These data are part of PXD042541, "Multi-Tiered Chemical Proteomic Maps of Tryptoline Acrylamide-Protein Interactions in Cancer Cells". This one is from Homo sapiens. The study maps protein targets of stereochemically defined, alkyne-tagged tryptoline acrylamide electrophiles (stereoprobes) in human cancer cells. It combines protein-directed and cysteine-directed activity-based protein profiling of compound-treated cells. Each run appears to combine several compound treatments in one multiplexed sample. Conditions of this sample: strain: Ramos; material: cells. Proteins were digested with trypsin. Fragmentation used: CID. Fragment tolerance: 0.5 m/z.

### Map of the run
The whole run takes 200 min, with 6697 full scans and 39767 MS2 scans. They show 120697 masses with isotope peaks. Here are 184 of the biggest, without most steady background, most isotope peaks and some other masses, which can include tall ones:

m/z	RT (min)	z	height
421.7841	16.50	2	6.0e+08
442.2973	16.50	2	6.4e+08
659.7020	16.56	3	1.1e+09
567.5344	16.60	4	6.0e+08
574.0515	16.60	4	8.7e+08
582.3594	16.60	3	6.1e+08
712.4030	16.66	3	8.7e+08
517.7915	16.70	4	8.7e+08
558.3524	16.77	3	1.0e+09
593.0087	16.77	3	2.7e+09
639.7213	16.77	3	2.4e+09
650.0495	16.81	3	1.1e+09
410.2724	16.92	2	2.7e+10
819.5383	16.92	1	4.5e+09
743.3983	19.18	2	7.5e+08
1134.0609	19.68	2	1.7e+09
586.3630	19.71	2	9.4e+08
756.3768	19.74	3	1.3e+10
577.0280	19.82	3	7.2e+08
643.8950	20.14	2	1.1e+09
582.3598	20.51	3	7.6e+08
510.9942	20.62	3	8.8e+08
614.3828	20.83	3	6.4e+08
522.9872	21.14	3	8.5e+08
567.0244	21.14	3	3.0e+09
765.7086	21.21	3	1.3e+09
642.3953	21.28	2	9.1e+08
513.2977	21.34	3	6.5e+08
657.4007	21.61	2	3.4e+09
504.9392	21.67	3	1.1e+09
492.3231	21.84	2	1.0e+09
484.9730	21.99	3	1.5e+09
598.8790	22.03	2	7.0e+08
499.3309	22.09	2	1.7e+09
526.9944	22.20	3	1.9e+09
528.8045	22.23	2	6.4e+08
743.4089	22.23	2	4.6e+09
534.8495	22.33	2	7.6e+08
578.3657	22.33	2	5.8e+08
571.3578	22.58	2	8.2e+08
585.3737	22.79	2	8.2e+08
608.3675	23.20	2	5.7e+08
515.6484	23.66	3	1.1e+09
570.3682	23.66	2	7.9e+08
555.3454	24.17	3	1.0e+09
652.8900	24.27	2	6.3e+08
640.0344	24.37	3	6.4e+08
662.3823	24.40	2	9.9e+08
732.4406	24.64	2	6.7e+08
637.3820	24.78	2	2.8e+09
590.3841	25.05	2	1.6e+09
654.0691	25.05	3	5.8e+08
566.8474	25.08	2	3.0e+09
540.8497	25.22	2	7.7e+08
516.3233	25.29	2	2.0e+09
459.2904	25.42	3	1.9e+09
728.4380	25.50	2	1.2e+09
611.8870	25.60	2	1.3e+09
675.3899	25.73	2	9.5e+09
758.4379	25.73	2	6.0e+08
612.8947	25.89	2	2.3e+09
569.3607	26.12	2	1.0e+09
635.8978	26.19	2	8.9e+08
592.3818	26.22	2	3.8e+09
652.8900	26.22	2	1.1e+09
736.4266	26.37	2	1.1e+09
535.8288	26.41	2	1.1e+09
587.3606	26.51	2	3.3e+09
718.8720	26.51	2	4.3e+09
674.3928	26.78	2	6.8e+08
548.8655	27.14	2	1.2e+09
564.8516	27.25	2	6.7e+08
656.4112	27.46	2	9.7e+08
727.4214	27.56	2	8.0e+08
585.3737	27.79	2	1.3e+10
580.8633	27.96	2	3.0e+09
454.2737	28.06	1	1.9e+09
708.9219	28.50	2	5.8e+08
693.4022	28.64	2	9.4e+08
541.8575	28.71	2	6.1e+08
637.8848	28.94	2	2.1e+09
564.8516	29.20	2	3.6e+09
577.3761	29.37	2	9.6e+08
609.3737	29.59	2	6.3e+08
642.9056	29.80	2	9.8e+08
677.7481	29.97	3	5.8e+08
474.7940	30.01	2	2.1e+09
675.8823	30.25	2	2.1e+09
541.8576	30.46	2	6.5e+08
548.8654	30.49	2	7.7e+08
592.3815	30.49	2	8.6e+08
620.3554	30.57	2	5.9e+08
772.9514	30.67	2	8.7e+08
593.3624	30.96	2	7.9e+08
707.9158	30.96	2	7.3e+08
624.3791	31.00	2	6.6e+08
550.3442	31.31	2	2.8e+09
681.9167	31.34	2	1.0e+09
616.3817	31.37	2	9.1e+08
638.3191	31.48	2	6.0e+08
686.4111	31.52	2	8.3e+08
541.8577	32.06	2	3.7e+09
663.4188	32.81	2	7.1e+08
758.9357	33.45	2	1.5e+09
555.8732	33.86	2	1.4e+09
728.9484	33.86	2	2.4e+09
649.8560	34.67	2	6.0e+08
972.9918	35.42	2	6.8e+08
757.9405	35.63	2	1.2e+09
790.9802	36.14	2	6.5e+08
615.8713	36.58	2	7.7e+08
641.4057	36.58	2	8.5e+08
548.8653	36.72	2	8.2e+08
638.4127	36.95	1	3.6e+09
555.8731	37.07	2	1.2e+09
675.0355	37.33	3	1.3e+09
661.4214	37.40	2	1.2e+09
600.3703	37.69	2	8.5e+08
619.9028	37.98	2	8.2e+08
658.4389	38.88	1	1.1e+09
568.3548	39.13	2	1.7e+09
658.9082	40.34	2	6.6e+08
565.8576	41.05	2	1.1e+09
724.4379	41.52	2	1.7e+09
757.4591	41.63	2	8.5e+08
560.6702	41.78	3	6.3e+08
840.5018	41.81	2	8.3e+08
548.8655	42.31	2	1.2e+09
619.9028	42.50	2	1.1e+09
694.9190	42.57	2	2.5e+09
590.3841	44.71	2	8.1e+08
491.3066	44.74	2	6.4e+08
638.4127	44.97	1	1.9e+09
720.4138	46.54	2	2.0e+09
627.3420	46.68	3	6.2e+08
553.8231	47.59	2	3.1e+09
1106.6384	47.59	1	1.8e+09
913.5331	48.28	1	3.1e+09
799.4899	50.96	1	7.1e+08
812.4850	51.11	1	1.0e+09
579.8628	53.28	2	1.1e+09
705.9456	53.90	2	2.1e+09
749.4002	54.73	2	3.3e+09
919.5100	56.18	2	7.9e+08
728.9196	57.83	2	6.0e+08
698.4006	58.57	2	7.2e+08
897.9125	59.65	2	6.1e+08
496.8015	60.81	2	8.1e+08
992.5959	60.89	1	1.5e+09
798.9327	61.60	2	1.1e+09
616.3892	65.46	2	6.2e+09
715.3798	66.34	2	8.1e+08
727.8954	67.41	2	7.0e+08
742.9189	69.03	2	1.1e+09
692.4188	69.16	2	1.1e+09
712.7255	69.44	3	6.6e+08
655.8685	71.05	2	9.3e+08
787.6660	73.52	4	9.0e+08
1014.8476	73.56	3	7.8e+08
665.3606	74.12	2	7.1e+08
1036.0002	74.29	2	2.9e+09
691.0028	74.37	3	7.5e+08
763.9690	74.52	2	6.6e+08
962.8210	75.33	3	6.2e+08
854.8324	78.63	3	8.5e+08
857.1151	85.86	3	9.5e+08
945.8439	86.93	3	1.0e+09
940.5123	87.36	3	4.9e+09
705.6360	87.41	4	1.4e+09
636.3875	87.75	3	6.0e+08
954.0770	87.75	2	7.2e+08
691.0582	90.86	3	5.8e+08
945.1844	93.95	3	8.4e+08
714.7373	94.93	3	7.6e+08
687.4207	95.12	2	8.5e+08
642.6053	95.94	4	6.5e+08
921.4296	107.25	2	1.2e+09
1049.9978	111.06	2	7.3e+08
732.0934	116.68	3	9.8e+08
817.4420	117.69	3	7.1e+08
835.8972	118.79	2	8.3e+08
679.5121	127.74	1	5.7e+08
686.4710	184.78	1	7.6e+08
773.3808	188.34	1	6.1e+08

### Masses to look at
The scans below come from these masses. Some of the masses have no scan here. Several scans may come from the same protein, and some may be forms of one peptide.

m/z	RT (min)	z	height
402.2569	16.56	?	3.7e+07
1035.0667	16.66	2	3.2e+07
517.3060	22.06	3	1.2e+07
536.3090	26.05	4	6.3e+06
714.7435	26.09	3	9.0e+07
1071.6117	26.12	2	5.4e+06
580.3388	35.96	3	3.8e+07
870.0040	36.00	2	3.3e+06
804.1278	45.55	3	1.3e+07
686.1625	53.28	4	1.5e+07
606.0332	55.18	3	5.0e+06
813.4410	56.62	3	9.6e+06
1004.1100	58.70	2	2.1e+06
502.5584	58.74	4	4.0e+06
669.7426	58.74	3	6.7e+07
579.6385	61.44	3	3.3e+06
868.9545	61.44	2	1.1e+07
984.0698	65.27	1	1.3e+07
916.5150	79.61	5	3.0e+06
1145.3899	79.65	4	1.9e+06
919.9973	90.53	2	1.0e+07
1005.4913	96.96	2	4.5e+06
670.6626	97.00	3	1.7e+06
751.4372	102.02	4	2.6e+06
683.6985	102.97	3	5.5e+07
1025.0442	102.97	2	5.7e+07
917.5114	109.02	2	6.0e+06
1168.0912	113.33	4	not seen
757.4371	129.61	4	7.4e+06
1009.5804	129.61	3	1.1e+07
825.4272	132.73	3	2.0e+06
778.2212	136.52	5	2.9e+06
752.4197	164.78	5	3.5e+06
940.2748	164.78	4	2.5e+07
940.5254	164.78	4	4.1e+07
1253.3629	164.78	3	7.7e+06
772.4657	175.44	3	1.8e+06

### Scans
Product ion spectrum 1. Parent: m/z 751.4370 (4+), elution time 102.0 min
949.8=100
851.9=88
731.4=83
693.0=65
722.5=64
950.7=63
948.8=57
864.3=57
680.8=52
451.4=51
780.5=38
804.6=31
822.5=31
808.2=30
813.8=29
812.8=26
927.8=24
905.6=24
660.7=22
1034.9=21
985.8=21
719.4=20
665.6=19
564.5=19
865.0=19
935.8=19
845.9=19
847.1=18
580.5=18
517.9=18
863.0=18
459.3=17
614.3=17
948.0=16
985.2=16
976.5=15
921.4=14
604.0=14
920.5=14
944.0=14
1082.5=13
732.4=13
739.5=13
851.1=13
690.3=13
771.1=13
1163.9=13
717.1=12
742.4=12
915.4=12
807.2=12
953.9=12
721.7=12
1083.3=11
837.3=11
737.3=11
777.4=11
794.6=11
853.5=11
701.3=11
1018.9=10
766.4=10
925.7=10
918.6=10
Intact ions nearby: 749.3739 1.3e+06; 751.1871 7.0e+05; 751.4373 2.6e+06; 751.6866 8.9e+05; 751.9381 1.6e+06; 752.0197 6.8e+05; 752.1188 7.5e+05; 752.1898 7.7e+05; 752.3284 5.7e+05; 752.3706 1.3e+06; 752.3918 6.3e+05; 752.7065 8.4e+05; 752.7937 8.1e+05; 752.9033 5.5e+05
Peptide call: [+304.2071]-ITESSLVEITEHK[+304.2071]DFTLK[+304.2071] (prob. 99%)
Protein: Protein SCAF11 (SCAF11, Q99590)
Peak identities: 451.4 is y_1+, 564.5 is y_2+, 665.6 is y_3+, 812.8 is y_4+, 927.8 is y_5+, 864.3 is y_9++, 985.2 is y_11++, 935.8 is b_6+, 1163.9 is b_8+, 693.0 is b_13+++, 731.4 is b_14+++, 780.5 is b_15+++, 851.9 is b_17+++, 804.6 is b_5-H2O+, 680.8 is y_6++ or b_10-H2O++, 794.6 is y_4-H2O+ or a_5+, 813.8 is y_8++ or b_12-H2O++, 822.5 is b_5+ or b_12++, 1034.9 is y_12++ or b_7+

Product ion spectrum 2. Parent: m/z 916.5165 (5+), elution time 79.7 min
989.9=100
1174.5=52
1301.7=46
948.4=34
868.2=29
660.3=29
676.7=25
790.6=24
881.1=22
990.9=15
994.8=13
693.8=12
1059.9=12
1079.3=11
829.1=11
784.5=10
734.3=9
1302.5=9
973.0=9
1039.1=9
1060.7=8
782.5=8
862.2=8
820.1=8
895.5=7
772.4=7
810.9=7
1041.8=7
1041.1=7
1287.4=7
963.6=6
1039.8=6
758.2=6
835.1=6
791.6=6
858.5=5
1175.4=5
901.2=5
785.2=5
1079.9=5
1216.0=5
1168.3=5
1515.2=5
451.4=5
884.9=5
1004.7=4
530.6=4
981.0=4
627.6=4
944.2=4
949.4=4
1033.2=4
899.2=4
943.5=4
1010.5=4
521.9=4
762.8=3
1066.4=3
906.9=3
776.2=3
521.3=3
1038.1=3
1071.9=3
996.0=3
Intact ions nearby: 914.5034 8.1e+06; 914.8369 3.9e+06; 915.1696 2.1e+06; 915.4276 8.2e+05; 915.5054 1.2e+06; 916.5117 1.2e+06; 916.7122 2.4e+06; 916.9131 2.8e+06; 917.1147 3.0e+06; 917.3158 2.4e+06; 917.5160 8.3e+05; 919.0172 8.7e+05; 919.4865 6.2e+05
Peptide call: [+304.2071]-SDSPVPTAPTSGGPK[+304.2071]PSTASAVPELATDPELEK[+304.2071]K[+304.2071] (prob. 90%)
Protein: N(6)-adenosine-methyltransferase catalytic subunit METTL3 (METTL3, Q86U44)
Peak identities: 451.4 is y_1+, 676.7 is y_6++, 734.3 is y_7++, 784.5 is y_8++, 820.1 is y_9++, 989.9 is y_12++, 1039.1 is y_13++, 1079.3 is y_23+++, 1174.5 is y_26+++, 790.6 is b_5+, 994.8 is b_15++, 772.4 is b_5-H2O+, 791.6 is b_5+ 13C

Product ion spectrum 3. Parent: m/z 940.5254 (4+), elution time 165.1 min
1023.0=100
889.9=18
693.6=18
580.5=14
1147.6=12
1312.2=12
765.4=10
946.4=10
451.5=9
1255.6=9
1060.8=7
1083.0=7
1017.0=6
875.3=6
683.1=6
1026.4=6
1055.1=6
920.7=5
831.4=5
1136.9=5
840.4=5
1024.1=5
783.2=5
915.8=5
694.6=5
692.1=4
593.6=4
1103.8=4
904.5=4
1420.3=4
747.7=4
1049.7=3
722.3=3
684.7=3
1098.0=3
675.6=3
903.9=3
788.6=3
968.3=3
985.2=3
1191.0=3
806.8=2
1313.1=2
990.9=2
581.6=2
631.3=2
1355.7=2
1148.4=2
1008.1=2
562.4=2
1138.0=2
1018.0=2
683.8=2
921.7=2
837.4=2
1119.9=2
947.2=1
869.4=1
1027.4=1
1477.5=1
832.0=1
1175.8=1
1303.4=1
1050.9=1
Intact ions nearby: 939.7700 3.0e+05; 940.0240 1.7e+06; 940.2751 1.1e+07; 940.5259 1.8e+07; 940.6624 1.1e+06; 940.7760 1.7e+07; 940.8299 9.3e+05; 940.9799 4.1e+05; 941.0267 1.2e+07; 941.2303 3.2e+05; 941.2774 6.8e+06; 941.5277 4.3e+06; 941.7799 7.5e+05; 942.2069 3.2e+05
Peptide call: [+304.2071]-K[+304.2071]LENTGIEAN[+0.9840]VLC[+57.0215]LESEISENILEK[+304.2071] (prob. 55%); else [+304.2071]-K[+304.2071]LEN[+0.9840]TGIEANVLC[+57.0215]LESEISENILEK[+304.2071] (prob. 35%)
Protein: Protein SCAF11 (SCAF11, Q99590)
Peak identities, assuming the first: 451.5 is y_1+, 580.5 is y_2+, 693.6 is y_3+, 806.8 is y_4+, 920.7 is y_5+, 1049.7 is y_6+, 1136.9 is y_7+, 683.1 is b_7++, 747.7 is b_8++, 783.2 is b_9++, 946.4 is b_12++, 1147.6 is b_15++, 1255.6 is b_17++, 1312.2 is b_18++, 1420.3 is b_20++, 1023.0 is b_22+++, 675.6 is y_3-H2O+, 788.6 is y_4-H2O+, 581.6 is y_2+ 13C, 694.6 is y_3+ 13C, 921.7 is y_5+ 13C, 1138.0 is y_7+ 13C

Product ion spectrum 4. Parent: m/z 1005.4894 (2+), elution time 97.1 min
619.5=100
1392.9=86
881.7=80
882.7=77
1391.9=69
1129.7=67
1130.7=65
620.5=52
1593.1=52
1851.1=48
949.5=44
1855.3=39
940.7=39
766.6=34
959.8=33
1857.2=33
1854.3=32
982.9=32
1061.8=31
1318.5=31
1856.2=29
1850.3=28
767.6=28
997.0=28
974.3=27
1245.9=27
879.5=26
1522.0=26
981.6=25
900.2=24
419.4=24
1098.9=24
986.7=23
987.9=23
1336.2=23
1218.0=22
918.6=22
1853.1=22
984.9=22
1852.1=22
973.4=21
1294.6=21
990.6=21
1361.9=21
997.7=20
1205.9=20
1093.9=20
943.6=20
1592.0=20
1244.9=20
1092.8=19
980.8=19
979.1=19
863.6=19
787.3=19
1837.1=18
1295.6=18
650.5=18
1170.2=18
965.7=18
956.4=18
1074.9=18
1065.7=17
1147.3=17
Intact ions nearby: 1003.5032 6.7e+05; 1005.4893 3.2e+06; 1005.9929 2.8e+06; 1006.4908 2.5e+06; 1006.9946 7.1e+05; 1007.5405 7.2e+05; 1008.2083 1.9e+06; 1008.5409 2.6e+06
Peptide call: [+304.2071]-NAC[+57.0215]GSGYDFDVFVVR (prob. 90%)
Protein: NADH dehydrogenase [ubiquinone] flavoprotein 1, mitochondrial (NDUFV1, P49821)
Peak identities: 619.5 is y_5+, 881.7 is y_7+, 1592.0 is y_14+, 419.4 is b_1+, 650.5 is b_3+, 1129.7 is b_8+, 1391.9 is b_10+, 863.6 is y_7-H2O+, 766.6 is a_5+, 620.5 is y_5+ 13C

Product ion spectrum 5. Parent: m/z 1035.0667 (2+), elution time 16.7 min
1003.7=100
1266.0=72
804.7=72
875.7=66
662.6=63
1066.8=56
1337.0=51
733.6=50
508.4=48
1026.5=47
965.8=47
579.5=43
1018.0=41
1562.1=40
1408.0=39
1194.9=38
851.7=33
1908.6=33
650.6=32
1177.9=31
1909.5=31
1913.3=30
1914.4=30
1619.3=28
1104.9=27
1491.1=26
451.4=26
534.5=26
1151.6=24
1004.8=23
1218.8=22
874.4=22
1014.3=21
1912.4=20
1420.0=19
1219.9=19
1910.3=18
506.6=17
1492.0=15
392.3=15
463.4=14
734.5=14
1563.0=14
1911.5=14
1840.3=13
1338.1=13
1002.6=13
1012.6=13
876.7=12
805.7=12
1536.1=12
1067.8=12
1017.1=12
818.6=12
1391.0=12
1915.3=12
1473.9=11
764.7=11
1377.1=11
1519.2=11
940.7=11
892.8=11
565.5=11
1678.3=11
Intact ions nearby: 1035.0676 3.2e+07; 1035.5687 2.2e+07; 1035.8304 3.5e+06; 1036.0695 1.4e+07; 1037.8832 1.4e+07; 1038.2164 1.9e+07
Peptide call: [+304.2071]-SAAQAAAQTNSNAAGK[+304.2071] (prob. 99%)
Protein: SERPINE1 mRNA-binding protein 1 (SERBP1, Q8NC51)
Peak identities: 451.4 is y_1+, 508.4 is y_2+, 579.5 is y_3+, 650.6 is y_4+, 764.7 is y_5+, 851.7 is y_6+, 965.8 is y_7+, 1066.8 is y_8+, 1194.9 is y_9+, 1266.0 is y_10+, 1337.0 is y_11+, 1408.0 is y_12+, 1536.1 is y_13+, 392.3 is b_1+, 463.4 is b_2+, 534.5 is b_3+, 662.6 is b_4+, 733.6 is b_5+, 804.7 is b_6+, 875.7 is b_7+, 1003.7 is b_8+, 1104.9 is b_9+, 1218.8 is b_10+, 1420.0 is b_12+, 1491.1 is b_13+, 1562.1 is b_14+, 1473.9 is b_13-NH3+, 506.6 is a_3+, 1026.5 is parent-H2O++, 734.5 is b_5+ 13C, 805.7 is b_6+ 13C, 876.7 is b_7+ 13C, 1004.8 is b_8+ 13C, 1067.8 is y_8+ 13C, 1219.9 is b_10+ 13C, 1338.1 is y_11+ 13C, 1492.0 is b_13+ 13C, 1563.0 is b_14+ 13C

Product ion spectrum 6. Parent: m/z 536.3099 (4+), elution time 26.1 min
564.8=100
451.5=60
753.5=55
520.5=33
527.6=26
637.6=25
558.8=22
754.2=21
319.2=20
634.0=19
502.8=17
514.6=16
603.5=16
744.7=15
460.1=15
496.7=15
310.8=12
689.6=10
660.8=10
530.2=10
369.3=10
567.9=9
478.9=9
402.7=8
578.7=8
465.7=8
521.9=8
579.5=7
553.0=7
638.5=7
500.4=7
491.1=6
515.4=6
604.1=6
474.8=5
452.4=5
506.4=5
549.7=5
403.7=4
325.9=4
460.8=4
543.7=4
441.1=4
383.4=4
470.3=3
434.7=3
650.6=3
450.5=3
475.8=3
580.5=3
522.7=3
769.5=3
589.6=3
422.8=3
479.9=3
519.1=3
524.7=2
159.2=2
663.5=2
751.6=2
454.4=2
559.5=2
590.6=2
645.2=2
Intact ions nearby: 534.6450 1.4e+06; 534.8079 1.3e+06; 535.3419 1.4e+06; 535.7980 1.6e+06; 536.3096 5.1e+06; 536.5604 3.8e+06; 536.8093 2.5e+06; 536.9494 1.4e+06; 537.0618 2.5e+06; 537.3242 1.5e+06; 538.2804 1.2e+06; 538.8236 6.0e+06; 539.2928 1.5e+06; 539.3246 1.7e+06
Peptide call: [+304.2071]-K[+304.2071]PNEGADGQWK[+304.2071] (prob. 90%)
Protein: SERPINE1 mRNA-binding protein 1 (SERBP1, Q8NC51)
Peak identities: 451.5 is y_1+, 637.6 is y_2+, 319.2 is y_2++, 369.3 is b_1++, 567.9 is b_5++, 603.5 is b_6++, 660.8 is b_7++, 689.6 is b_8++, 753.5 is b_9++, 159.2 is immonium W, 452.4 is y_1+ 13C, 638.5 is y_2+ 13C

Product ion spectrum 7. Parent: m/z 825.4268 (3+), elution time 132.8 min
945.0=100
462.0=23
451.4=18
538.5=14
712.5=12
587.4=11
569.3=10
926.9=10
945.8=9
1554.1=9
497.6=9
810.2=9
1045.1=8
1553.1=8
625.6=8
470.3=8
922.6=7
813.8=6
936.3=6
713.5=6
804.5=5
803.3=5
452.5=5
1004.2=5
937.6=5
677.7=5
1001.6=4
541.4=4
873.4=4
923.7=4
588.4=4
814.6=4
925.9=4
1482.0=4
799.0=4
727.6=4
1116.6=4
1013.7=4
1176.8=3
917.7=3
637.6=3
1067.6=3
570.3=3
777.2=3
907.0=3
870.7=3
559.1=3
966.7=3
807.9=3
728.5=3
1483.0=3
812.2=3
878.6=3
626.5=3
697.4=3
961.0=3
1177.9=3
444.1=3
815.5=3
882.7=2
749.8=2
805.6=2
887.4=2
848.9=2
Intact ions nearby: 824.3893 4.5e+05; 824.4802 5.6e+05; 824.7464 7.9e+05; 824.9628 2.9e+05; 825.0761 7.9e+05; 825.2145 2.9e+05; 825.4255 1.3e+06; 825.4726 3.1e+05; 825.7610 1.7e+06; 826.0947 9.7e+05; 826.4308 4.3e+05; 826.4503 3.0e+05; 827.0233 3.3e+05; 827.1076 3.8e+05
Peptide call: DDGVSIPGEYTSFLAPISSSK[+304.2071] (prob. 90%)
Protein: Protein arginine N-methyltransferase 5 (PRMT5, O14744)
Peak identities: 451.4 is y_1+, 538.5 is y_2+, 625.6 is y_3+, 712.5 is y_4+, 922.6 is y_6+, 462.0 is y_6++, 497.6 is y_7++, 803.3 is y_12++, 945.0 is y_15++, 587.4 is b_6+, 569.3 is b_6-H2O+, 1116.6 is b_11-H2O+, 452.5 is y_1+ 13C, 570.3 is b_6-H2O+ 13C, 588.4 is b_6+ 13C, 626.5 is y_3+ 13C, 713.5 is y_4+ 13C, 923.7 is y_6+ 13C

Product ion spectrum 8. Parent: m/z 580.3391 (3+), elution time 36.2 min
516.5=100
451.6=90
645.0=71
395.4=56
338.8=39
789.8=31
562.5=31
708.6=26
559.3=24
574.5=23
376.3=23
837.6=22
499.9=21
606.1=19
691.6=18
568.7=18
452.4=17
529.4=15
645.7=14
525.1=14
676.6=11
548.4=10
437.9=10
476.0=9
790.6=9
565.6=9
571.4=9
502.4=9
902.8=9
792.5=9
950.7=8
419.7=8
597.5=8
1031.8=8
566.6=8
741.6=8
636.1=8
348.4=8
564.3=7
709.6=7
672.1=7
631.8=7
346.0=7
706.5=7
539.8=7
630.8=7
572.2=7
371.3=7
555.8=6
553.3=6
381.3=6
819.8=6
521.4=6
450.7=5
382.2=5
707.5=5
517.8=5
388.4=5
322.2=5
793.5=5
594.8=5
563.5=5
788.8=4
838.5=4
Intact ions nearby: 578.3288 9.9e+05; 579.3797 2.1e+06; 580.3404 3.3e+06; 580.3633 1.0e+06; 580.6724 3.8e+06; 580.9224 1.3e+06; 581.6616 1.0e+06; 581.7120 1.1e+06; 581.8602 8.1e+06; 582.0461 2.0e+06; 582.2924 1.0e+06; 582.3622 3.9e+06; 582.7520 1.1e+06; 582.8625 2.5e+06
Peptide call: [+304.2071]-SHFLLEQEK[+304.2071] (prob. 99%)
Protein: ATR-interacting protein (ATRIP, Q8WXE1)
Peak identities: 451.6 is y_1+, 708.6 is y_3+, 837.6 is y_4+, 419.7 is y_4++, 950.7 is y_5+, 476.0 is y_5++, 606.1 is y_7++, 529.4 is b_2+, 676.6 is b_3+, 338.8 is b_3++, 789.8 is b_4+, 395.4 is b_4++, 902.8 is b_5+, 1031.8 is b_6+, 516.5 is b_6++, 645.0 is b_8++, 562.5 is y_2-H2O+, 691.6 is y_3-NH3+, 574.5 is parent-H2O+++, 452.4 is y_1+ 13C, 709.6 is y_3+ 13C, 790.6 is b_4+ 13C, 838.5 is y_4+ 13C

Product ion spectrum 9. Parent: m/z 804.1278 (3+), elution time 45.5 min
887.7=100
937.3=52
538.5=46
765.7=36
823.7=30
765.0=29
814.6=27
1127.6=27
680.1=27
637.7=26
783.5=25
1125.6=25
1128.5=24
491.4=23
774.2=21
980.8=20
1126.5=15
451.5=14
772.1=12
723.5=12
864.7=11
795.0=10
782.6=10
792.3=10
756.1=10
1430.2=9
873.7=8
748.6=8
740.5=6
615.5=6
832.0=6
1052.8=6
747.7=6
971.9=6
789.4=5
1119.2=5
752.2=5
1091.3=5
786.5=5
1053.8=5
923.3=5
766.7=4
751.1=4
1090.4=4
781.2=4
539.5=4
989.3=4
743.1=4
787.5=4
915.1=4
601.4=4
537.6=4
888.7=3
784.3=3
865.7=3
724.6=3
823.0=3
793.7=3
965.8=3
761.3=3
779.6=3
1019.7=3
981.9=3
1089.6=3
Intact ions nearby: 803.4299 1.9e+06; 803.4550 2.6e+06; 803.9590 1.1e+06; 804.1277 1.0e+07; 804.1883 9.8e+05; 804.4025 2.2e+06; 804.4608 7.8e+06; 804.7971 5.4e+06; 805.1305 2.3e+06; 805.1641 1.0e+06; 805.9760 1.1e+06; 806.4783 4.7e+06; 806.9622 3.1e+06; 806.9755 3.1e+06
Peptide call: [+304.2071]-EK[+304.2071]DTFESTVQVSK[+304.2071] (prob. 99%)
Protein: Phosphatidylinositol-3,5-bisphosphate 3-phosphatase MTMR14 (MTMR14, Q8NCE2)
Peak identities: 451.5 is y_1+, 538.5 is y_2+, 637.7 is y_3+, 765.7 is y_4+, 864.7 is y_5+, 965.8 is y_6+, 1052.8 is y_7+, 989.3 is y_12++, 491.4 is b_3++, 615.5 is b_5++, 680.1 is b_6++, 723.5 is b_7++, 774.2 is b_8++, 823.7 is b_9++, 887.7 is b_10++, 937.3 is b_11++, 980.8 is b_12++, 748.6 is y_4-NH3+, 814.6 is b_9-H2O++, 539.5 is y_2+ 13C, 766.7 is y_4+ 13C, 865.7 is y_5+ 13C, 1053.8 is y_7+ 13C

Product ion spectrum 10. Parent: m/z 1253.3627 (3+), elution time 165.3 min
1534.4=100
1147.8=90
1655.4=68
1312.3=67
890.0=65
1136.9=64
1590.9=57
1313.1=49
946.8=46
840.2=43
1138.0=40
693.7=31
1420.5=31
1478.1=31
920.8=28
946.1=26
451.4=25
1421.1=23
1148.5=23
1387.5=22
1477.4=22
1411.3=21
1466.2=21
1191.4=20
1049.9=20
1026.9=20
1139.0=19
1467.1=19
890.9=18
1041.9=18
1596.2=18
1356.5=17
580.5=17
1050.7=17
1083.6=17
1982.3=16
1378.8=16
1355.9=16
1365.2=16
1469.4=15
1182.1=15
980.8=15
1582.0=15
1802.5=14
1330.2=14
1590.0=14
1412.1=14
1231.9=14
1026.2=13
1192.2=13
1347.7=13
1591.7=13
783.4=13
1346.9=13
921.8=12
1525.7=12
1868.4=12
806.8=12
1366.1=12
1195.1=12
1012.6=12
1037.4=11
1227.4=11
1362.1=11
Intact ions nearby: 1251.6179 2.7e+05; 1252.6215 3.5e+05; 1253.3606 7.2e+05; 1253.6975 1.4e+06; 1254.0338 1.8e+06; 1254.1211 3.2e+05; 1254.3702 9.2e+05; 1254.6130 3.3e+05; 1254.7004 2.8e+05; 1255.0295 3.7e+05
Peptide call: [+304.2071]-K[+304.2071]LENTGIEANVLC[+57.0215]LESEISENILEK[+304.2071] (prob. 99%)
Protein: Protein SCAF11 (SCAF11, Q99590)
Peak identities: 451.4 is y_1+, 580.5 is y_2+, 693.7 is y_3+, 806.8 is y_4+, 920.8 is y_5+, 1049.9 is y_6+, 1136.9 is y_7+, 1378.8 is y_9+, 1868.4 is y_13+, 1195.1 is b_5+, 1365.2 is b_7+, 783.4 is b_9++, 840.2 is b_10++, 890.0 is b_11++, 1026.2 is b_13++, 1590.0 is b_23++, 1231.9 is y_8-H2O+, 1182.1 is b_16-H2O++, 1466.2 is y_10+ or a_8+, 921.8 is y_5+ 13C, 1050.7 is y_6+ 13C, 1138.0 is y_7+ 13C, 1366.1 is b_7+ 13C

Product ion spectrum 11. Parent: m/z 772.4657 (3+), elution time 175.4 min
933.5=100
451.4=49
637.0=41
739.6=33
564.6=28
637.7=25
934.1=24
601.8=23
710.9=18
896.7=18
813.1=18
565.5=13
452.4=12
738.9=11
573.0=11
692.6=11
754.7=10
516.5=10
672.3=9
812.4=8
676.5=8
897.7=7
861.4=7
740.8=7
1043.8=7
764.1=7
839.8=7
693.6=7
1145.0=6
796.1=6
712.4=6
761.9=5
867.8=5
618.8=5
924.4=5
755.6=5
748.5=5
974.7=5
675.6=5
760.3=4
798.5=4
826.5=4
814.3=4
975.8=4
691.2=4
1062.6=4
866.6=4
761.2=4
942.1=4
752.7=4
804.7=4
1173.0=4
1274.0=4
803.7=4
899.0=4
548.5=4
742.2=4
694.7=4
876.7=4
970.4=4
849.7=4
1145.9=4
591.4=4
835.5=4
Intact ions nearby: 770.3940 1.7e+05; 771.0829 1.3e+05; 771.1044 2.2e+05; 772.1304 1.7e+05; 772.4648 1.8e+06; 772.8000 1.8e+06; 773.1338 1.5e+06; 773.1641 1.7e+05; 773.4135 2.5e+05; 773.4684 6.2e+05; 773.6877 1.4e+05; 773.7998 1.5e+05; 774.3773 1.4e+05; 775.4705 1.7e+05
Peptide call: [+304.2071]-TIWGVLGLGAFGFQLK[+304.2071] (prob. 99%)
Protein: 3'(2'),5'-bisphosphate nucleotidase 1 (BPNT1, O95861)
Peak identities: 451.4 is y_1+, 564.6 is y_2+, 692.6 is y_3+, 896.7 is y_5+, 1043.8 is y_6+, 974.7 is b_6+, 516.5 is b_7++, 573.0 is b_8++, 601.8 is b_9++, 637.0 is b_10++, 710.9 is b_11++, 738.9 is b_12++, 812.4 is b_13++, 876.7 is b_14++, 933.5 is b_15++, 675.6 is y_3-NH3+, 452.4 is y_1+ 13C, 565.5 is y_2+ 13C, 897.7 is y_5+ 13C

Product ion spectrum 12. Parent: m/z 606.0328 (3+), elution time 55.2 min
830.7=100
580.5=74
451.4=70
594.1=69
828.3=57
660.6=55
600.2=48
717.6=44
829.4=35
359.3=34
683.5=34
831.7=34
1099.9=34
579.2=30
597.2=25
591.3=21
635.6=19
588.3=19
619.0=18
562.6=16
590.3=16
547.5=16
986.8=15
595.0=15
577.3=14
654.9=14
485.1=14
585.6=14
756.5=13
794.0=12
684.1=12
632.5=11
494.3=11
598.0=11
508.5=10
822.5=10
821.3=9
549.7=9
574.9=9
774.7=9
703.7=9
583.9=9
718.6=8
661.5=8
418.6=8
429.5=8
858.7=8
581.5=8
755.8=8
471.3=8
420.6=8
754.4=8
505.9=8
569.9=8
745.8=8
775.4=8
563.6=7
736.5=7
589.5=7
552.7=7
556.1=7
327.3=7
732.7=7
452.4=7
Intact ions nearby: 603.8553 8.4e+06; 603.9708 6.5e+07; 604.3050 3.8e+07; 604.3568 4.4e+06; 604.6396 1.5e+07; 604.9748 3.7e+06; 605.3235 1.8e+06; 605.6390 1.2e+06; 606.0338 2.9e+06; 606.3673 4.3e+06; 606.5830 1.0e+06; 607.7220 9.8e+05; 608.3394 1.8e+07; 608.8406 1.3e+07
Peptide call: [+304.2071]-IELPTQLHEK[+304.2071] (prob. 99%)
Protein: Dedicator of cytokinesis protein 10 (DOCK10, Q96BY6) (or a close relative)
Peak identities: 451.4 is y_1+, 580.5 is y_2+, 717.6 is y_3+, 359.3 is y_3++, 830.7 is y_4+, 579.2 is y_7++, 635.6 is y_8++, 418.6 is b_1+, 547.5 is b_2+, 660.6 is b_3+, 858.7 is b_5+, 986.8 is b_6+, 1099.9 is b_7+, 619.0 is b_8++, 683.5 is b_9++, 569.9 is y_7-H2O++, 485.1 is b_6-H2O++, 632.5 is a_3+, 600.2 is parent-H2O+++, 452.4 is y_1+ 13C, 581.5 is y_2+ 13C, 661.5 is b_3+ 13C, 718.6 is y_3+ 13C, 831.7 is y_4+ 13C

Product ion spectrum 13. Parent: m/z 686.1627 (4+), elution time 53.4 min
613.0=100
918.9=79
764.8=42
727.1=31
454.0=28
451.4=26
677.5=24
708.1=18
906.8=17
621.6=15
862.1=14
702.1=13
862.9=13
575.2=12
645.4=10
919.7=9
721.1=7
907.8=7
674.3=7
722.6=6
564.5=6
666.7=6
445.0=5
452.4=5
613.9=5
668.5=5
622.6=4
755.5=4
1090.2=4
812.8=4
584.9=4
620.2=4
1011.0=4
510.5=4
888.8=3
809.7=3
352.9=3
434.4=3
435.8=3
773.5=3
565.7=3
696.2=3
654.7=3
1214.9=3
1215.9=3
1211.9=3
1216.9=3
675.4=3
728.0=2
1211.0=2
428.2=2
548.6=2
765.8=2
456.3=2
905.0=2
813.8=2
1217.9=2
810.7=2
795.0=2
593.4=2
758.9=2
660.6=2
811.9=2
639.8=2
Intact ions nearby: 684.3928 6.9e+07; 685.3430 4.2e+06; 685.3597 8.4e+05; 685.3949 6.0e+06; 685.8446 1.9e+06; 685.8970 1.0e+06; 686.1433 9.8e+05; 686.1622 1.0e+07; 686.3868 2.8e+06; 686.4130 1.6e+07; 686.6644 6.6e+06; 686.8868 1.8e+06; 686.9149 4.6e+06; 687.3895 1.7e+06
Peptide call: [+304.2071]-REEK[+304.2071]EETLVIPSTGIK[+304.2071] (prob. 99%)
Protein: Protein LTV1 homolog (LTV1, Q96GA3)
Peak identities: 451.4 is y_1+, 564.5 is y_2+, 621.6 is y_3+, 722.6 is y_4+, 809.7 is y_5+, 906.8 is y_6+, 454.0 is y_6++, 510.5 is y_7++, 862.1 is b_9++, 575.2 is b_9+++, 918.9 is b_10++, 613.0 is b_10+++, 645.4 is b_11+++, 708.1 is b_13+++, 727.1 is b_14+++, 764.8 is b_15+++, 434.4 is y_1-NH3+, 452.4 is y_1+ 13C, 565.7 is y_2+ 13C, 622.6 is y_3+ 13C, 810.7 is y_5+ 13C, 907.8 is y_6+ 13C

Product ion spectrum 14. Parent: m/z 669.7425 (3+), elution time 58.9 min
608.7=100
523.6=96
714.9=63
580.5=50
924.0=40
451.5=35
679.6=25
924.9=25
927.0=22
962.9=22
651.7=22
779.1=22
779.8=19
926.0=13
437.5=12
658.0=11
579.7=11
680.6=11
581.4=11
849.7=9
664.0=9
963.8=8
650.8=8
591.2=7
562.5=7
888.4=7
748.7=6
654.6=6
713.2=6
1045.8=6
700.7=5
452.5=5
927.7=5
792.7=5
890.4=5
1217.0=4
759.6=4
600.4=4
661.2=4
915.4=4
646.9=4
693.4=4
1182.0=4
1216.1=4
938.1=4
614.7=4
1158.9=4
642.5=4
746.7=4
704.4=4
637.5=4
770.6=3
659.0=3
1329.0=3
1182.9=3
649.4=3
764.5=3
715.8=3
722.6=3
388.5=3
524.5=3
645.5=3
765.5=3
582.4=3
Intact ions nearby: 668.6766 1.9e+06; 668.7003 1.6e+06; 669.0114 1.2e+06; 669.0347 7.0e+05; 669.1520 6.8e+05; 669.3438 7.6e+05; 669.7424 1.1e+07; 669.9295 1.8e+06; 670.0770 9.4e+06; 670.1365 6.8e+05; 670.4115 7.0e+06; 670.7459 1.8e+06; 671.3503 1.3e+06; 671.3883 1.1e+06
Peptide call: [+304.2071]-RVIAEGDLGIVEK[+304.2071] (prob. 99%)
Protein: 3'(2'),5'-bisphosphate nucleotidase 1 (BPNT1, O95861)
Peak identities: 451.5 is y_1+, 580.5 is y_2+, 679.6 is y_3+, 792.7 is y_4+, 849.7 is y_5+, 962.9 is y_6+, 437.5 is b_5++, 1045.8 is b_7+, 523.6 is b_7++, 1158.9 is b_8+, 608.7 is b_9++, 1329.0 is b_10+, 714.9 is b_11++, 779.1 is b_12++, 562.5 is y_2-H2O+, 645.5 is a_3+, 664.0 is parent-H2O+++, 452.5 is y_1+ 13C, 581.4 is y_2+ 13C, 680.6 is y_3+ 13C, 963.8 is y_6+ 13C

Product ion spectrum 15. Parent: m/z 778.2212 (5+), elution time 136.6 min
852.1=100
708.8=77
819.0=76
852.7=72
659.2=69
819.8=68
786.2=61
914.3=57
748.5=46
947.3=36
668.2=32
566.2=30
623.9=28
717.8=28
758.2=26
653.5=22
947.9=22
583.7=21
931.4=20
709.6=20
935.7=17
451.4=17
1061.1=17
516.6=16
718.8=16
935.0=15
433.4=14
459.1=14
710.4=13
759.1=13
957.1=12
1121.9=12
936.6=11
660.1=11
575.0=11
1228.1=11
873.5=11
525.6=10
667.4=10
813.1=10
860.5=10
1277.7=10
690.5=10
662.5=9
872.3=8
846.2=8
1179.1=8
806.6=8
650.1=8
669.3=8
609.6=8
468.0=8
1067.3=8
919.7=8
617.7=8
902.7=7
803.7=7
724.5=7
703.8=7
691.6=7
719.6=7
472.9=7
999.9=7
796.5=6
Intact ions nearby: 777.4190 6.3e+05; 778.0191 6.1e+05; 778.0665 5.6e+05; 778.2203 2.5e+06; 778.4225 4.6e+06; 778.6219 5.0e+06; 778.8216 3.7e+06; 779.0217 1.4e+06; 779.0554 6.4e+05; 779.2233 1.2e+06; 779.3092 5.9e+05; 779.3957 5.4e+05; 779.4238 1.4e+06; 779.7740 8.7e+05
Peptide call: [+304.2071]-QPC[+57.0215]PSQYSAIK[+304.2071]EEDLVVWVDPLDGTK[+304.2071] (prob. 90%)
Protein: 3'(2'),5'-bisphosphate nucleotidase 1 (BPNT1, O95861)
Peak identities: 451.4 is y_1+, 609.6 is y_3+, 724.5 is y_4+, 468.0 is y_6++, 525.6 is y_7++, 575.0 is y_8++, 668.2 is y_9++, 690.5 is b_3+, 935.0 is b_11++, 1121.9 is b_14++, 1228.1 is b_16++, 1277.7 is b_17++, 433.4 is b_1+ or y_1-H2O+

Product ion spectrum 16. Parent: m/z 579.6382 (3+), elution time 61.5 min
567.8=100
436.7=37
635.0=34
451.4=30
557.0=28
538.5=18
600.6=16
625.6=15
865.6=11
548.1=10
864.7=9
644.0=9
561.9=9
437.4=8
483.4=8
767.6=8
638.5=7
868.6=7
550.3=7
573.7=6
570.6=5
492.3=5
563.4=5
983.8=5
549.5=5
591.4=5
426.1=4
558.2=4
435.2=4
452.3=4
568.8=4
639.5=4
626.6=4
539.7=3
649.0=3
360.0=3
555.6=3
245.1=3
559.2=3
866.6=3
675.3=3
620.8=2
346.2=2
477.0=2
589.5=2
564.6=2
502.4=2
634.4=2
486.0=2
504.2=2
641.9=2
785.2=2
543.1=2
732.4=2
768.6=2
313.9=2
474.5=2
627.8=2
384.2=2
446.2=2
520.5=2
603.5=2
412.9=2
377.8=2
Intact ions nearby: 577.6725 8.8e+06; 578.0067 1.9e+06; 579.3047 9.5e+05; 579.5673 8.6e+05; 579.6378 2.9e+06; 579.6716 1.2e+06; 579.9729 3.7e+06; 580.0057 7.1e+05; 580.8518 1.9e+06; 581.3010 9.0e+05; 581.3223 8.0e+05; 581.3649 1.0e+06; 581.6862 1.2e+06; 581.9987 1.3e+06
Peptide call: [+304.2071]-FWETDESSK[+304.2071] (prob. 99%)
Protein: Pumilio homolog 1 (PUM1, Q14671)
Peak identities: 451.4 is y_1+, 538.5 is y_2+, 625.6 is y_3+, 638.5 is b_2+, 767.6 is b_3+, 868.6 is b_4+, 983.8 is b_5+, 557.0 is b_6++, 600.6 is b_7++, 483.4 is b_5-H2O++, 548.1 is b_6-H2O++, 591.4 is b_7-H2O++, 635.0 is b_8-H2O++, 626.6 is y_3+ 13C, 639.5 is b_2+ 13C, 768.6 is b_3+ 13C

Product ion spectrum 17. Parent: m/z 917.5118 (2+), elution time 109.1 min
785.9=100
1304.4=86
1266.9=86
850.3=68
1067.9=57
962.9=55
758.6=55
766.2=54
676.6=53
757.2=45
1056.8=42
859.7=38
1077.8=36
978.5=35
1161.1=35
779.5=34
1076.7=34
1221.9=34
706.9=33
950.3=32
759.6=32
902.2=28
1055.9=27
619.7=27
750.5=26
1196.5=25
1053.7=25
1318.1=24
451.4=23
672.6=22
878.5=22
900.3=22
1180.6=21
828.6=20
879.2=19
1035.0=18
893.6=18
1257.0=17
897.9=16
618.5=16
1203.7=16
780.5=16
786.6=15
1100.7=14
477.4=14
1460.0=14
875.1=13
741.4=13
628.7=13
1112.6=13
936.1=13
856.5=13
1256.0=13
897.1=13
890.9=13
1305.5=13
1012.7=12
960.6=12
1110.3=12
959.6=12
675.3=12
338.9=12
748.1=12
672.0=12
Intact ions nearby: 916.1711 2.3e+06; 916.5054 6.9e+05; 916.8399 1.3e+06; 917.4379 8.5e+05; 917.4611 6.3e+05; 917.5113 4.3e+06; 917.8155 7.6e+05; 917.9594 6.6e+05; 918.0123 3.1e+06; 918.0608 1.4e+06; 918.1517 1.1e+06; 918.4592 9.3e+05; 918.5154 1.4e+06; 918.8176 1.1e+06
Peptide call: [+304.2071]-ATPALPTVSISSSAEV (prob. 90%)
Protein: Dedicator of cytokinesis protein 10 (DOCK10, Q96BY6)
Peak identities: 779.5 is y_8+, 878.5 is y_9+, 1076.7 is y_11+, 477.4 is b_2+, 758.6 is b_5+, 1055.9 is b_8+, 1256.0 is b_10+, 759.6 is b_5+ 13C, 780.5 is y_8+ 13C

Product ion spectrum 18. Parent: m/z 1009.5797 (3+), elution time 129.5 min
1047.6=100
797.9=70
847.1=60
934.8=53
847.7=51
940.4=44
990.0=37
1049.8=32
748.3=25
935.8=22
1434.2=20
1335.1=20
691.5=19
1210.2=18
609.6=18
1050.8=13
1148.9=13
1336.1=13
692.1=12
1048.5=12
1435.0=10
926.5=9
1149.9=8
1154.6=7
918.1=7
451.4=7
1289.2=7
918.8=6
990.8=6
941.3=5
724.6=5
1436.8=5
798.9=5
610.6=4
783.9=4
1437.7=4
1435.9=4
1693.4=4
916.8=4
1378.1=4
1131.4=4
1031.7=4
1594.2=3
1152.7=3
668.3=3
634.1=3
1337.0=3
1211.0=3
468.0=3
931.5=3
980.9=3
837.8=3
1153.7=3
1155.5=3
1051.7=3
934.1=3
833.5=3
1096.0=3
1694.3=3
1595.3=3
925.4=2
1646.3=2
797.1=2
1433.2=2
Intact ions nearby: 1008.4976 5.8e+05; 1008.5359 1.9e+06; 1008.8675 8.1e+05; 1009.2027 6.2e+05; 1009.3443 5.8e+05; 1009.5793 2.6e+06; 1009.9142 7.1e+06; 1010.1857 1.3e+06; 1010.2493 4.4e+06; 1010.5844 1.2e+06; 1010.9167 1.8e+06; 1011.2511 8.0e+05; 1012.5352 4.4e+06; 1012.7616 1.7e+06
Relative to scan 15, the neutral mass is about 860.35 Da lighter. Shared peaks include scan 15's y_1+, y_3+, y_4+, y_6++ and y_9++. Shifted by that mass, divided by the ion's charge: scan 15's b_14++ to 691.5 (b_7++ here), b_16++ to 797.9 (b_9++ here), b_17++ to 847.1 (b_10++ here).
Peptide call: [+304.2071]-SAIK[+304.2071]EEDLVVWVDPLDGTK[+304.2071] (prob. 99%)
Protein: 3'(2'),5'-bisphosphate nucleotidase 1 (BPNT1, O95861)
Peak identities: 451.4 is y_1+, 609.6 is y_3+, 724.6 is y_4+, 837.8 is y_5+, 934.8 is y_6+, 468.0 is y_6++, 1049.8 is y_7+, 1148.9 is y_8+, 1335.1 is y_9+, 668.3 is y_9++, 1434.2 is y_10+, 634.1 is b_6++, 691.5 is b_7++, 748.3 is b_8++, 1594.2 is b_9+, 797.9 is b_9++, 1693.4 is b_10+, 847.1 is b_10++, 940.4 is b_11++, 990.0 is b_12++, 1096.0 is b_14++, 916.8 is y_6-H2O+, 1031.7 is y_7-H2O+, 610.6 is y_3+ 13C, 935.8 is y_6+ 13C, 1050.8 is y_7+ 13C, 1149.9 is y_8+ 13C, 1336.1 is y_9+ 13C, 1435.0 is y_10+ 13C, 1595.3 is b_9+ 13C, 1694.3 is b_10+ 13C

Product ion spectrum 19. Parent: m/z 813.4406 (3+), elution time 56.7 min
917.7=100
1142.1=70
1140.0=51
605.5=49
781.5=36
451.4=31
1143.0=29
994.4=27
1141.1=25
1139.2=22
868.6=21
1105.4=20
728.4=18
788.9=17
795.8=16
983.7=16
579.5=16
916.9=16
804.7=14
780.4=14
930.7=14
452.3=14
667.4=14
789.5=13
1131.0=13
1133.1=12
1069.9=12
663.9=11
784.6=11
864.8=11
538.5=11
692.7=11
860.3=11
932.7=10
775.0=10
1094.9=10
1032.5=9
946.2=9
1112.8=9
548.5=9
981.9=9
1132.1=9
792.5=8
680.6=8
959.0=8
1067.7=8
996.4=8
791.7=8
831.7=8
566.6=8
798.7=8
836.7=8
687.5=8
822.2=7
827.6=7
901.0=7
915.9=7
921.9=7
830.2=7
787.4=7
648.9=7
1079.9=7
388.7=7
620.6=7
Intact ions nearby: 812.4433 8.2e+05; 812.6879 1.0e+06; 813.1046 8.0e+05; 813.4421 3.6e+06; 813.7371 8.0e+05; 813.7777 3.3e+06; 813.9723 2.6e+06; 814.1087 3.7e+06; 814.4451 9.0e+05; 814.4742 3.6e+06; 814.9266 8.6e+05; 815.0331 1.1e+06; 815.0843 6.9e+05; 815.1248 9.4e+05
Relative to scan 16, this peptide measures about 701.41 Da heavier. Recurring here: scan 16's b_4+, b_5+ and y_1+.
Peptide call: [+304.2071]-FWETDESSK[+304.2071]DGPK[+304.2071] (prob. 99%)
Protein: Pumilio homolog 1 (PUM1, Q14671)
Peak identities: 451.4 is y_1+, 548.5 is y_2+, 605.5 is y_3+, 728.4 is y_8++, 836.7 is y_10++, 901.0 is y_11++, 868.6 is b_4+, 983.7 is b_5+, 1112.8 is b_6+, 860.3 is b_9++, 917.7 is b_10++, 946.2 is b_11++, 827.6 is y_10-H2O++, 994.4 is y_12++ or b_12++

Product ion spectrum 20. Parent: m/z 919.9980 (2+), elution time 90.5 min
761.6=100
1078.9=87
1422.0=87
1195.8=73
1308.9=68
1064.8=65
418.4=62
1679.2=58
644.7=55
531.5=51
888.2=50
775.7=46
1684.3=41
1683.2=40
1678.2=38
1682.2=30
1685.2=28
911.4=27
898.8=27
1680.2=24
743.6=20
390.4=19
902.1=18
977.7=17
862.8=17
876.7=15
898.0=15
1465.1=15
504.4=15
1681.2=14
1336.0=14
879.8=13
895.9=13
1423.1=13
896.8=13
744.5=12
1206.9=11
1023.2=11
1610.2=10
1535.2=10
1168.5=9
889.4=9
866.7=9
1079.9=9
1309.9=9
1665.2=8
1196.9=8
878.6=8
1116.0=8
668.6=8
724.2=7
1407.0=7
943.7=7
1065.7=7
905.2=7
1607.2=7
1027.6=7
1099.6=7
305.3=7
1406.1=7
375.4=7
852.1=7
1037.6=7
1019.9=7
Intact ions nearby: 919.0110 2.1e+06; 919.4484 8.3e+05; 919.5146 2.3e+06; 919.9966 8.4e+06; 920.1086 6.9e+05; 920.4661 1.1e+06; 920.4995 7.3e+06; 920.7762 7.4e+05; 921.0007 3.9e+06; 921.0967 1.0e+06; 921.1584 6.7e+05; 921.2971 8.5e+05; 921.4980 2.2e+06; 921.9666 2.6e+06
Peptide call: [+304.2071]-LLLMSTDQEELSR (prob. 99%)
Protein: Rho guanine nucleotide exchange factor 39 (ARHGEF39, Q8N4T4)
Peak identities: 375.4 is y_3+, 504.4 is y_4+, 761.6 is y_6+, 876.7 is y_7+, 977.7 is y_8+, 1064.8 is y_9+, 1195.8 is y_10+, 1308.9 is y_11+, 1422.0 is y_12+, 418.4 is b_1+, 531.5 is b_2+, 644.7 is b_3+, 775.7 is b_4+, 862.8 is b_5+, 1078.9 is b_7+, 1206.9 is b_8+, 1336.0 is b_9+, 1465.1 is b_10+, 1665.2 is b_12+, 743.6 is y_6-H2O+, 390.4 is a_1+, 911.4 is parent-H2O++, 744.5 is y_6-H2O+ 13C, 1065.7 is y_9+ 13C, 1079.9 is b_7+ 13C, 1196.9 is y_10+ 13C, 1309.9 is y_11+ 13C, 1423.1 is y_12+ 13C

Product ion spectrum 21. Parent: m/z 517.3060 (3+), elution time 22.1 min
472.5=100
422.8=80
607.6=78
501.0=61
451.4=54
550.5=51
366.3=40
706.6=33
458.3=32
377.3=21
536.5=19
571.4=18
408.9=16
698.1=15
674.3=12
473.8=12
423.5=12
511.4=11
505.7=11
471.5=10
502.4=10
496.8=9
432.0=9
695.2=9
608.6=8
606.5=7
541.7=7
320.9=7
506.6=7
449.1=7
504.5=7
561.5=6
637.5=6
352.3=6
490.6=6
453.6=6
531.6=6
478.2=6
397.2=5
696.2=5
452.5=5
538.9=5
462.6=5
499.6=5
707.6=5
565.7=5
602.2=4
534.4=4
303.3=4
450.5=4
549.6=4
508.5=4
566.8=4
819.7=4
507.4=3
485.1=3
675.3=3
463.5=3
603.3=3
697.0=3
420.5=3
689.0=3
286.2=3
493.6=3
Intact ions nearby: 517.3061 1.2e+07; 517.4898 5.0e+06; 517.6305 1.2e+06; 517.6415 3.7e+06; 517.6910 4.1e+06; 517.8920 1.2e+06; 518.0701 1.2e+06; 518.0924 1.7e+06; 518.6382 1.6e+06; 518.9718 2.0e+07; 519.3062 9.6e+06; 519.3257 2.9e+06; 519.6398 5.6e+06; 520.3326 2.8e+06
Peptide call: [+304.2071]-EHC[+57.0215]LVGVK[+304.2071] (prob. 99%)
Protein: N(6)-adenosine-methyltransferase catalytic subunit METTL3 (METTL3, Q86U44)
Peak identities: 451.4 is y_1+, 550.5 is y_2+, 607.6 is y_3+, 706.6 is y_4+, 819.7 is y_5+, 571.4 is b_2+, 366.3 is b_3++, 422.8 is b_4++, 472.5 is b_5++, 501.0 is b_6++, 511.4 is parent-H2O+++, 452.5 is y_1+ 13C, 608.6 is y_3+ 13C, 707.6 is y_4+ 13C

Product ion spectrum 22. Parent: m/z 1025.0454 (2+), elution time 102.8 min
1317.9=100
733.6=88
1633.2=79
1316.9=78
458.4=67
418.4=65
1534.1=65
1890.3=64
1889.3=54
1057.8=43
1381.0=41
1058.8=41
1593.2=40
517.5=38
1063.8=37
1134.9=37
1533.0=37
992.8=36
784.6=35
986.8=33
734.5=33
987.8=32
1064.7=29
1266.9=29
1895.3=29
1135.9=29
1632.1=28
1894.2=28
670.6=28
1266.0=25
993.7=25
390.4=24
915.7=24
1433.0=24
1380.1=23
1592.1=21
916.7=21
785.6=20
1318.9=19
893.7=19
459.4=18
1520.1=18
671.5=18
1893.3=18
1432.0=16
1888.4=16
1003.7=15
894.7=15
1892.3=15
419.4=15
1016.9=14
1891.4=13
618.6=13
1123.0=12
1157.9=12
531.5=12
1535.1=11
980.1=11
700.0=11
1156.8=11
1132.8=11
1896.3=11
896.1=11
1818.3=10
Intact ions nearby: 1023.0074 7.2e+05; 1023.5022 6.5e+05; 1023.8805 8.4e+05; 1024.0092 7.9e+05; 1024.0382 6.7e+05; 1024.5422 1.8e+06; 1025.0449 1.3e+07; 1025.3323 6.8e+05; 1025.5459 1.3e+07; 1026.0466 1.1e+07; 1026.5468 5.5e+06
Peptide call: [+304.2071]-LVTDC[+57.0215]VAAMNPDAVLR (prob. 99%)
Protein: 3'(2'),5'-bisphosphate nucleotidase 1 (BPNT1, O95861)
Peak identities: 458.4 is y_4+, 670.6 is y_6+, 784.6 is y_7+, 915.7 is y_8+, 986.8 is y_9+, 1057.8 is y_10+, 1156.8 is y_11+, 1316.9 is y_12+, 1432.0 is y_13+, 1533.0 is y_14+, 1632.1 is y_15+, 418.4 is b_1+, 517.5 is b_2+, 618.6 is b_3+, 733.6 is b_4+, 893.7 is b_5+, 992.8 is b_6+, 1063.8 is b_7+, 1134.9 is b_8+, 1266.0 is b_9+, 1380.1 is b_10+, 1592.1 is b_12+, 390.4 is a_1+, 419.4 is b_1+ 13C, 459.4 is y_4+ 13C, 734.5 is b_4+ 13C, 785.6 is y_7+ 13C, 993.7 is b_6+ 13C, 1064.7 is b_7+ 13C, 1135.9 is b_8+ 13C

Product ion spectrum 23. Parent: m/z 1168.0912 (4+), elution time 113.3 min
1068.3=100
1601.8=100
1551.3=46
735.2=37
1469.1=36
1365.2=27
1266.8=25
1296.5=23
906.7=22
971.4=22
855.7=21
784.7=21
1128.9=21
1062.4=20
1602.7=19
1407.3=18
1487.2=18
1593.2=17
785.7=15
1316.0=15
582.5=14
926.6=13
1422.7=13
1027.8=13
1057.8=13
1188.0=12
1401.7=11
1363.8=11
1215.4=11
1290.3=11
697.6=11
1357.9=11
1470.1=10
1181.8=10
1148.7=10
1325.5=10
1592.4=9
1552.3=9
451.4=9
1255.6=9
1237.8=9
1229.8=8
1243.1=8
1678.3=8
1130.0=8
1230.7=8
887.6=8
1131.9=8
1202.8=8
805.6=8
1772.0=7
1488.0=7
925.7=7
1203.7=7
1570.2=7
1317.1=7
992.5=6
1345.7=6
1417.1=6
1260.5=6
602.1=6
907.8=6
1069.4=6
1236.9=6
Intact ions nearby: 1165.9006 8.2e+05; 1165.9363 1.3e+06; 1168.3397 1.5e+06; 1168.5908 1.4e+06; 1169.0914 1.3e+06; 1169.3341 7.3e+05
Peptide call: [+304.2071]-DLGSQTPQALTFNDGMSEVK[+304.2071]DEQTPGWTTAASDMK[+304.2071] (prob. 99%)
Protein: Zinc finger and BTB domain-containing protein 14 (ZBTB14, O43829)
Peak identities: 451.4 is y_1+, 582.5 is y_2+, 697.6 is y_3+, 784.7 is y_4+, 855.7 is y_5+, 926.6 is y_6+, 1027.8 is y_7+, 1128.9 is y_8+, 1469.1 is y_11+, 735.2 is y_11++, 1188.0 is y_16++, 1255.6 is y_29+++, 805.6 is b_5+, 906.7 is b_6+, 1131.9 is b_8+, 1202.8 is b_9+, 602.1 is b_9++, 1316.0 is b_10+, 1417.1 is b_11+, 925.7 is b_15++, 1148.7 is b_19++, 1422.7 is b_21++, 1487.2 is b_22++, 1592.4 is b_24-H2O++, 907.8 is b_6+ 13C, 1130.0 is y_8+ 13C, 1203.7 is b_9+ 13C, 1317.1 is b_10+ 13C, 1470.1 is y_11+ 13C

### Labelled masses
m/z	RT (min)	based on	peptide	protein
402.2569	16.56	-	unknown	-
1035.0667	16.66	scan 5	[+304.2071]-SAAQAAAQTNSNAAGK[+304.2071]	SERBP1
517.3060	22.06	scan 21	[+304.2071]-EHC[+57.0215]LVGVK[+304.2071]	METTL3
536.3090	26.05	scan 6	[+304.2071]-K[+304.2071]PNEGADGQWK[+304.2071]	SERBP1
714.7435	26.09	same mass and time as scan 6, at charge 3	[+304.2071]-K[+304.2071]PNEGADGQWK[+304.2071]	SERBP1
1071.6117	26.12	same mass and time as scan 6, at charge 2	[+304.2071]-K[+304.2071]PNEGADGQWK[+304.2071]	SERBP1
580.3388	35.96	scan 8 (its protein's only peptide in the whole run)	[+304.2071]-SHFLLEQEK[+304.2071]	ATRIP (rests on one peptide)
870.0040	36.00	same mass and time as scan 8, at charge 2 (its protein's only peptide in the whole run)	[+304.2071]-SHFLLEQEK[+304.2071]	ATRIP (rests on one peptide)
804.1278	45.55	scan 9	[+304.2071]-EK[+304.2071]DTFESTVQVSK[+304.2071]	MTMR14
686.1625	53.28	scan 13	[+304.2071]-REEK[+304.2071]EETLVIPSTGIK[+304.2071]	LTV1
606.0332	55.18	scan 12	[+304.2071]-IELPTQLHEK[+304.2071]	DOCK10 (or a close relative)
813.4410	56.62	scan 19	[+304.2071]-FWETDESSK[+304.2071]DGPK[+304.2071]	PUM1
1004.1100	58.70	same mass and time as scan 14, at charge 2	[+304.2071]-RVIAEGDLGIVEK[+304.2071]	BPNT1
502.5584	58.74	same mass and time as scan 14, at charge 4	[+304.2071]-RVIAEGDLGIVEK[+304.2071]	BPNT1
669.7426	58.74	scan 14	[+304.2071]-RVIAEGDLGIVEK[+304.2071]	BPNT1
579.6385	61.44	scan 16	[+304.2071]-FWETDESSK[+304.2071]	PUM1
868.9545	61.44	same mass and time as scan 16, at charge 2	[+304.2071]-FWETDESSK[+304.2071]	PUM1
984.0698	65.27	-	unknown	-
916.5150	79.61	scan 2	[+304.2071]-SDSPVPTAPTSGGPK[+304.2071]PSTASAVPELATDPELEK[+304.2071]K[+304.2071]	METTL3
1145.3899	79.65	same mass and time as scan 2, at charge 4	[+304.2071]-SDSPVPTAPTSGGPK[+304.2071]PSTASAVPELATDPELEK[+304.2071]K[+304.2071]	METTL3
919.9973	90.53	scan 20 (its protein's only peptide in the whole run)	[+304.2071]-LLLMSTDQEELSR	ARHGEF39 (rests on one peptide)
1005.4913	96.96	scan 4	[+304.2071]-NAC[+57.0215]GSGYDFDVFVVR	NDUFV1
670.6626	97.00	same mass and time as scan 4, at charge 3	[+304.2071]-NAC[+57.0215]GSGYDFDVFVVR	NDUFV1
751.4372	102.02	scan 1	[+304.2071]-ITESSLVEITEHK[+304.2071]DFTLK[+304.2071]	SCAF11
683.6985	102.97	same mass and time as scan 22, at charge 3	[+304.2071]-LVTDC[+57.0215]VAAMNPDAVLR	BPNT1
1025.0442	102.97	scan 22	[+304.2071]-LVTDC[+57.0215]VAAMNPDAVLR	BPNT1
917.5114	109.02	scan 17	[+304.2071]-ATPALPTVSISSSAEV	DOCK10
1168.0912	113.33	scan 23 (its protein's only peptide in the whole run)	[+304.2071]-DLGSQTPQALTFNDGMSEVK[+304.2071]DEQTPGWTTAASDMK[+304.2071]	ZBTB14 (rests on one peptide)
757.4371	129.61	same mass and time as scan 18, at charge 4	[+304.2071]-SAIK[+304.2071]EEDLVVWVDPLDGTK[+304.2071]	BPNT1
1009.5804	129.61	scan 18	[+304.2071]-SAIK[+304.2071]EEDLVVWVDPLDGTK[+304.2071]	BPNT1
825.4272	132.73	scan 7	DDGVSIPGEYTSFLAPISSSK[+304.2071]	PRMT5
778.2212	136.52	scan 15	[+304.2071]-QPC[+57.0215]PSQYSAIK[+304.2071]EEDLVVWVDPLDGTK[+304.2071]	BPNT1
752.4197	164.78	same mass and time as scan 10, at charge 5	[+304.2071]-K[+304.2071]LENTGIEANVLC[+57.0215]LESEISENILEK[+304.2071]	SCAF11
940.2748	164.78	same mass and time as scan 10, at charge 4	[+304.2071]-K[+304.2071]LENTGIEANVLC[+57.0215]LESEISENILEK[+304.2071]	SCAF11
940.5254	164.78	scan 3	[+304.2071]-K[+304.2071]LENTGIEAN[+0.9840]VLC[+57.0215]LESEISENILEK[+304.2071] (uncertain)	SCAF11
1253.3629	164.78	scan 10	[+304.2071]-K[+304.2071]LENTGIEANVLC[+57.0215]LESEISENILEK[+304.2071]	SCAF11
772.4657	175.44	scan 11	[+304.2071]-TIWGVLGLGAFGFQLK[+304.2071]	BPNT1

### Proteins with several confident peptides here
- Scans 1, 3 and 10: 2 peptides of Protein SCAF11 (SCAF11, Q99590). These scans cover residues 494-518 and 584-601 of its 1463 residues.
- Scans 2 and 21: 2 peptides of N(6)-adenosine-methyltransferase catalytic subunit METTL3 (METTL3, Q86U44). These scans cover residues 48-81 and 481-488 of its 580 residues.
- Scans 5 and 6: 2 peptides of SERPINE1 mRNA-binding protein 1 (SERBP1, Q8NC51). These scans cover residues 53-68 and 310-320 of its 408 residues.
- Scans 11, 14, 15, 18 and 22: 5 peptides of 3'(2'),5'-bisphosphate nucleotidase 1 (BPNT1, O95861). These scans cover residues 28-40, 98-123, 168-183 and 202-217 of its 308 residues.
- Scans 12 and 17: 2 peptides of Dedicator of cytokinesis protein 10 (DOCK10, Q96BY6). These scans cover residues 748-757 and 2171-2186 of its 2186 residues. 1 of the peptides could also come from a close relative.
- Scans 16 and 19: 2 peptides of Pumilio homolog 1 (PUM1, Q14671). These scans cover residues 152-164 of its 1186 residues.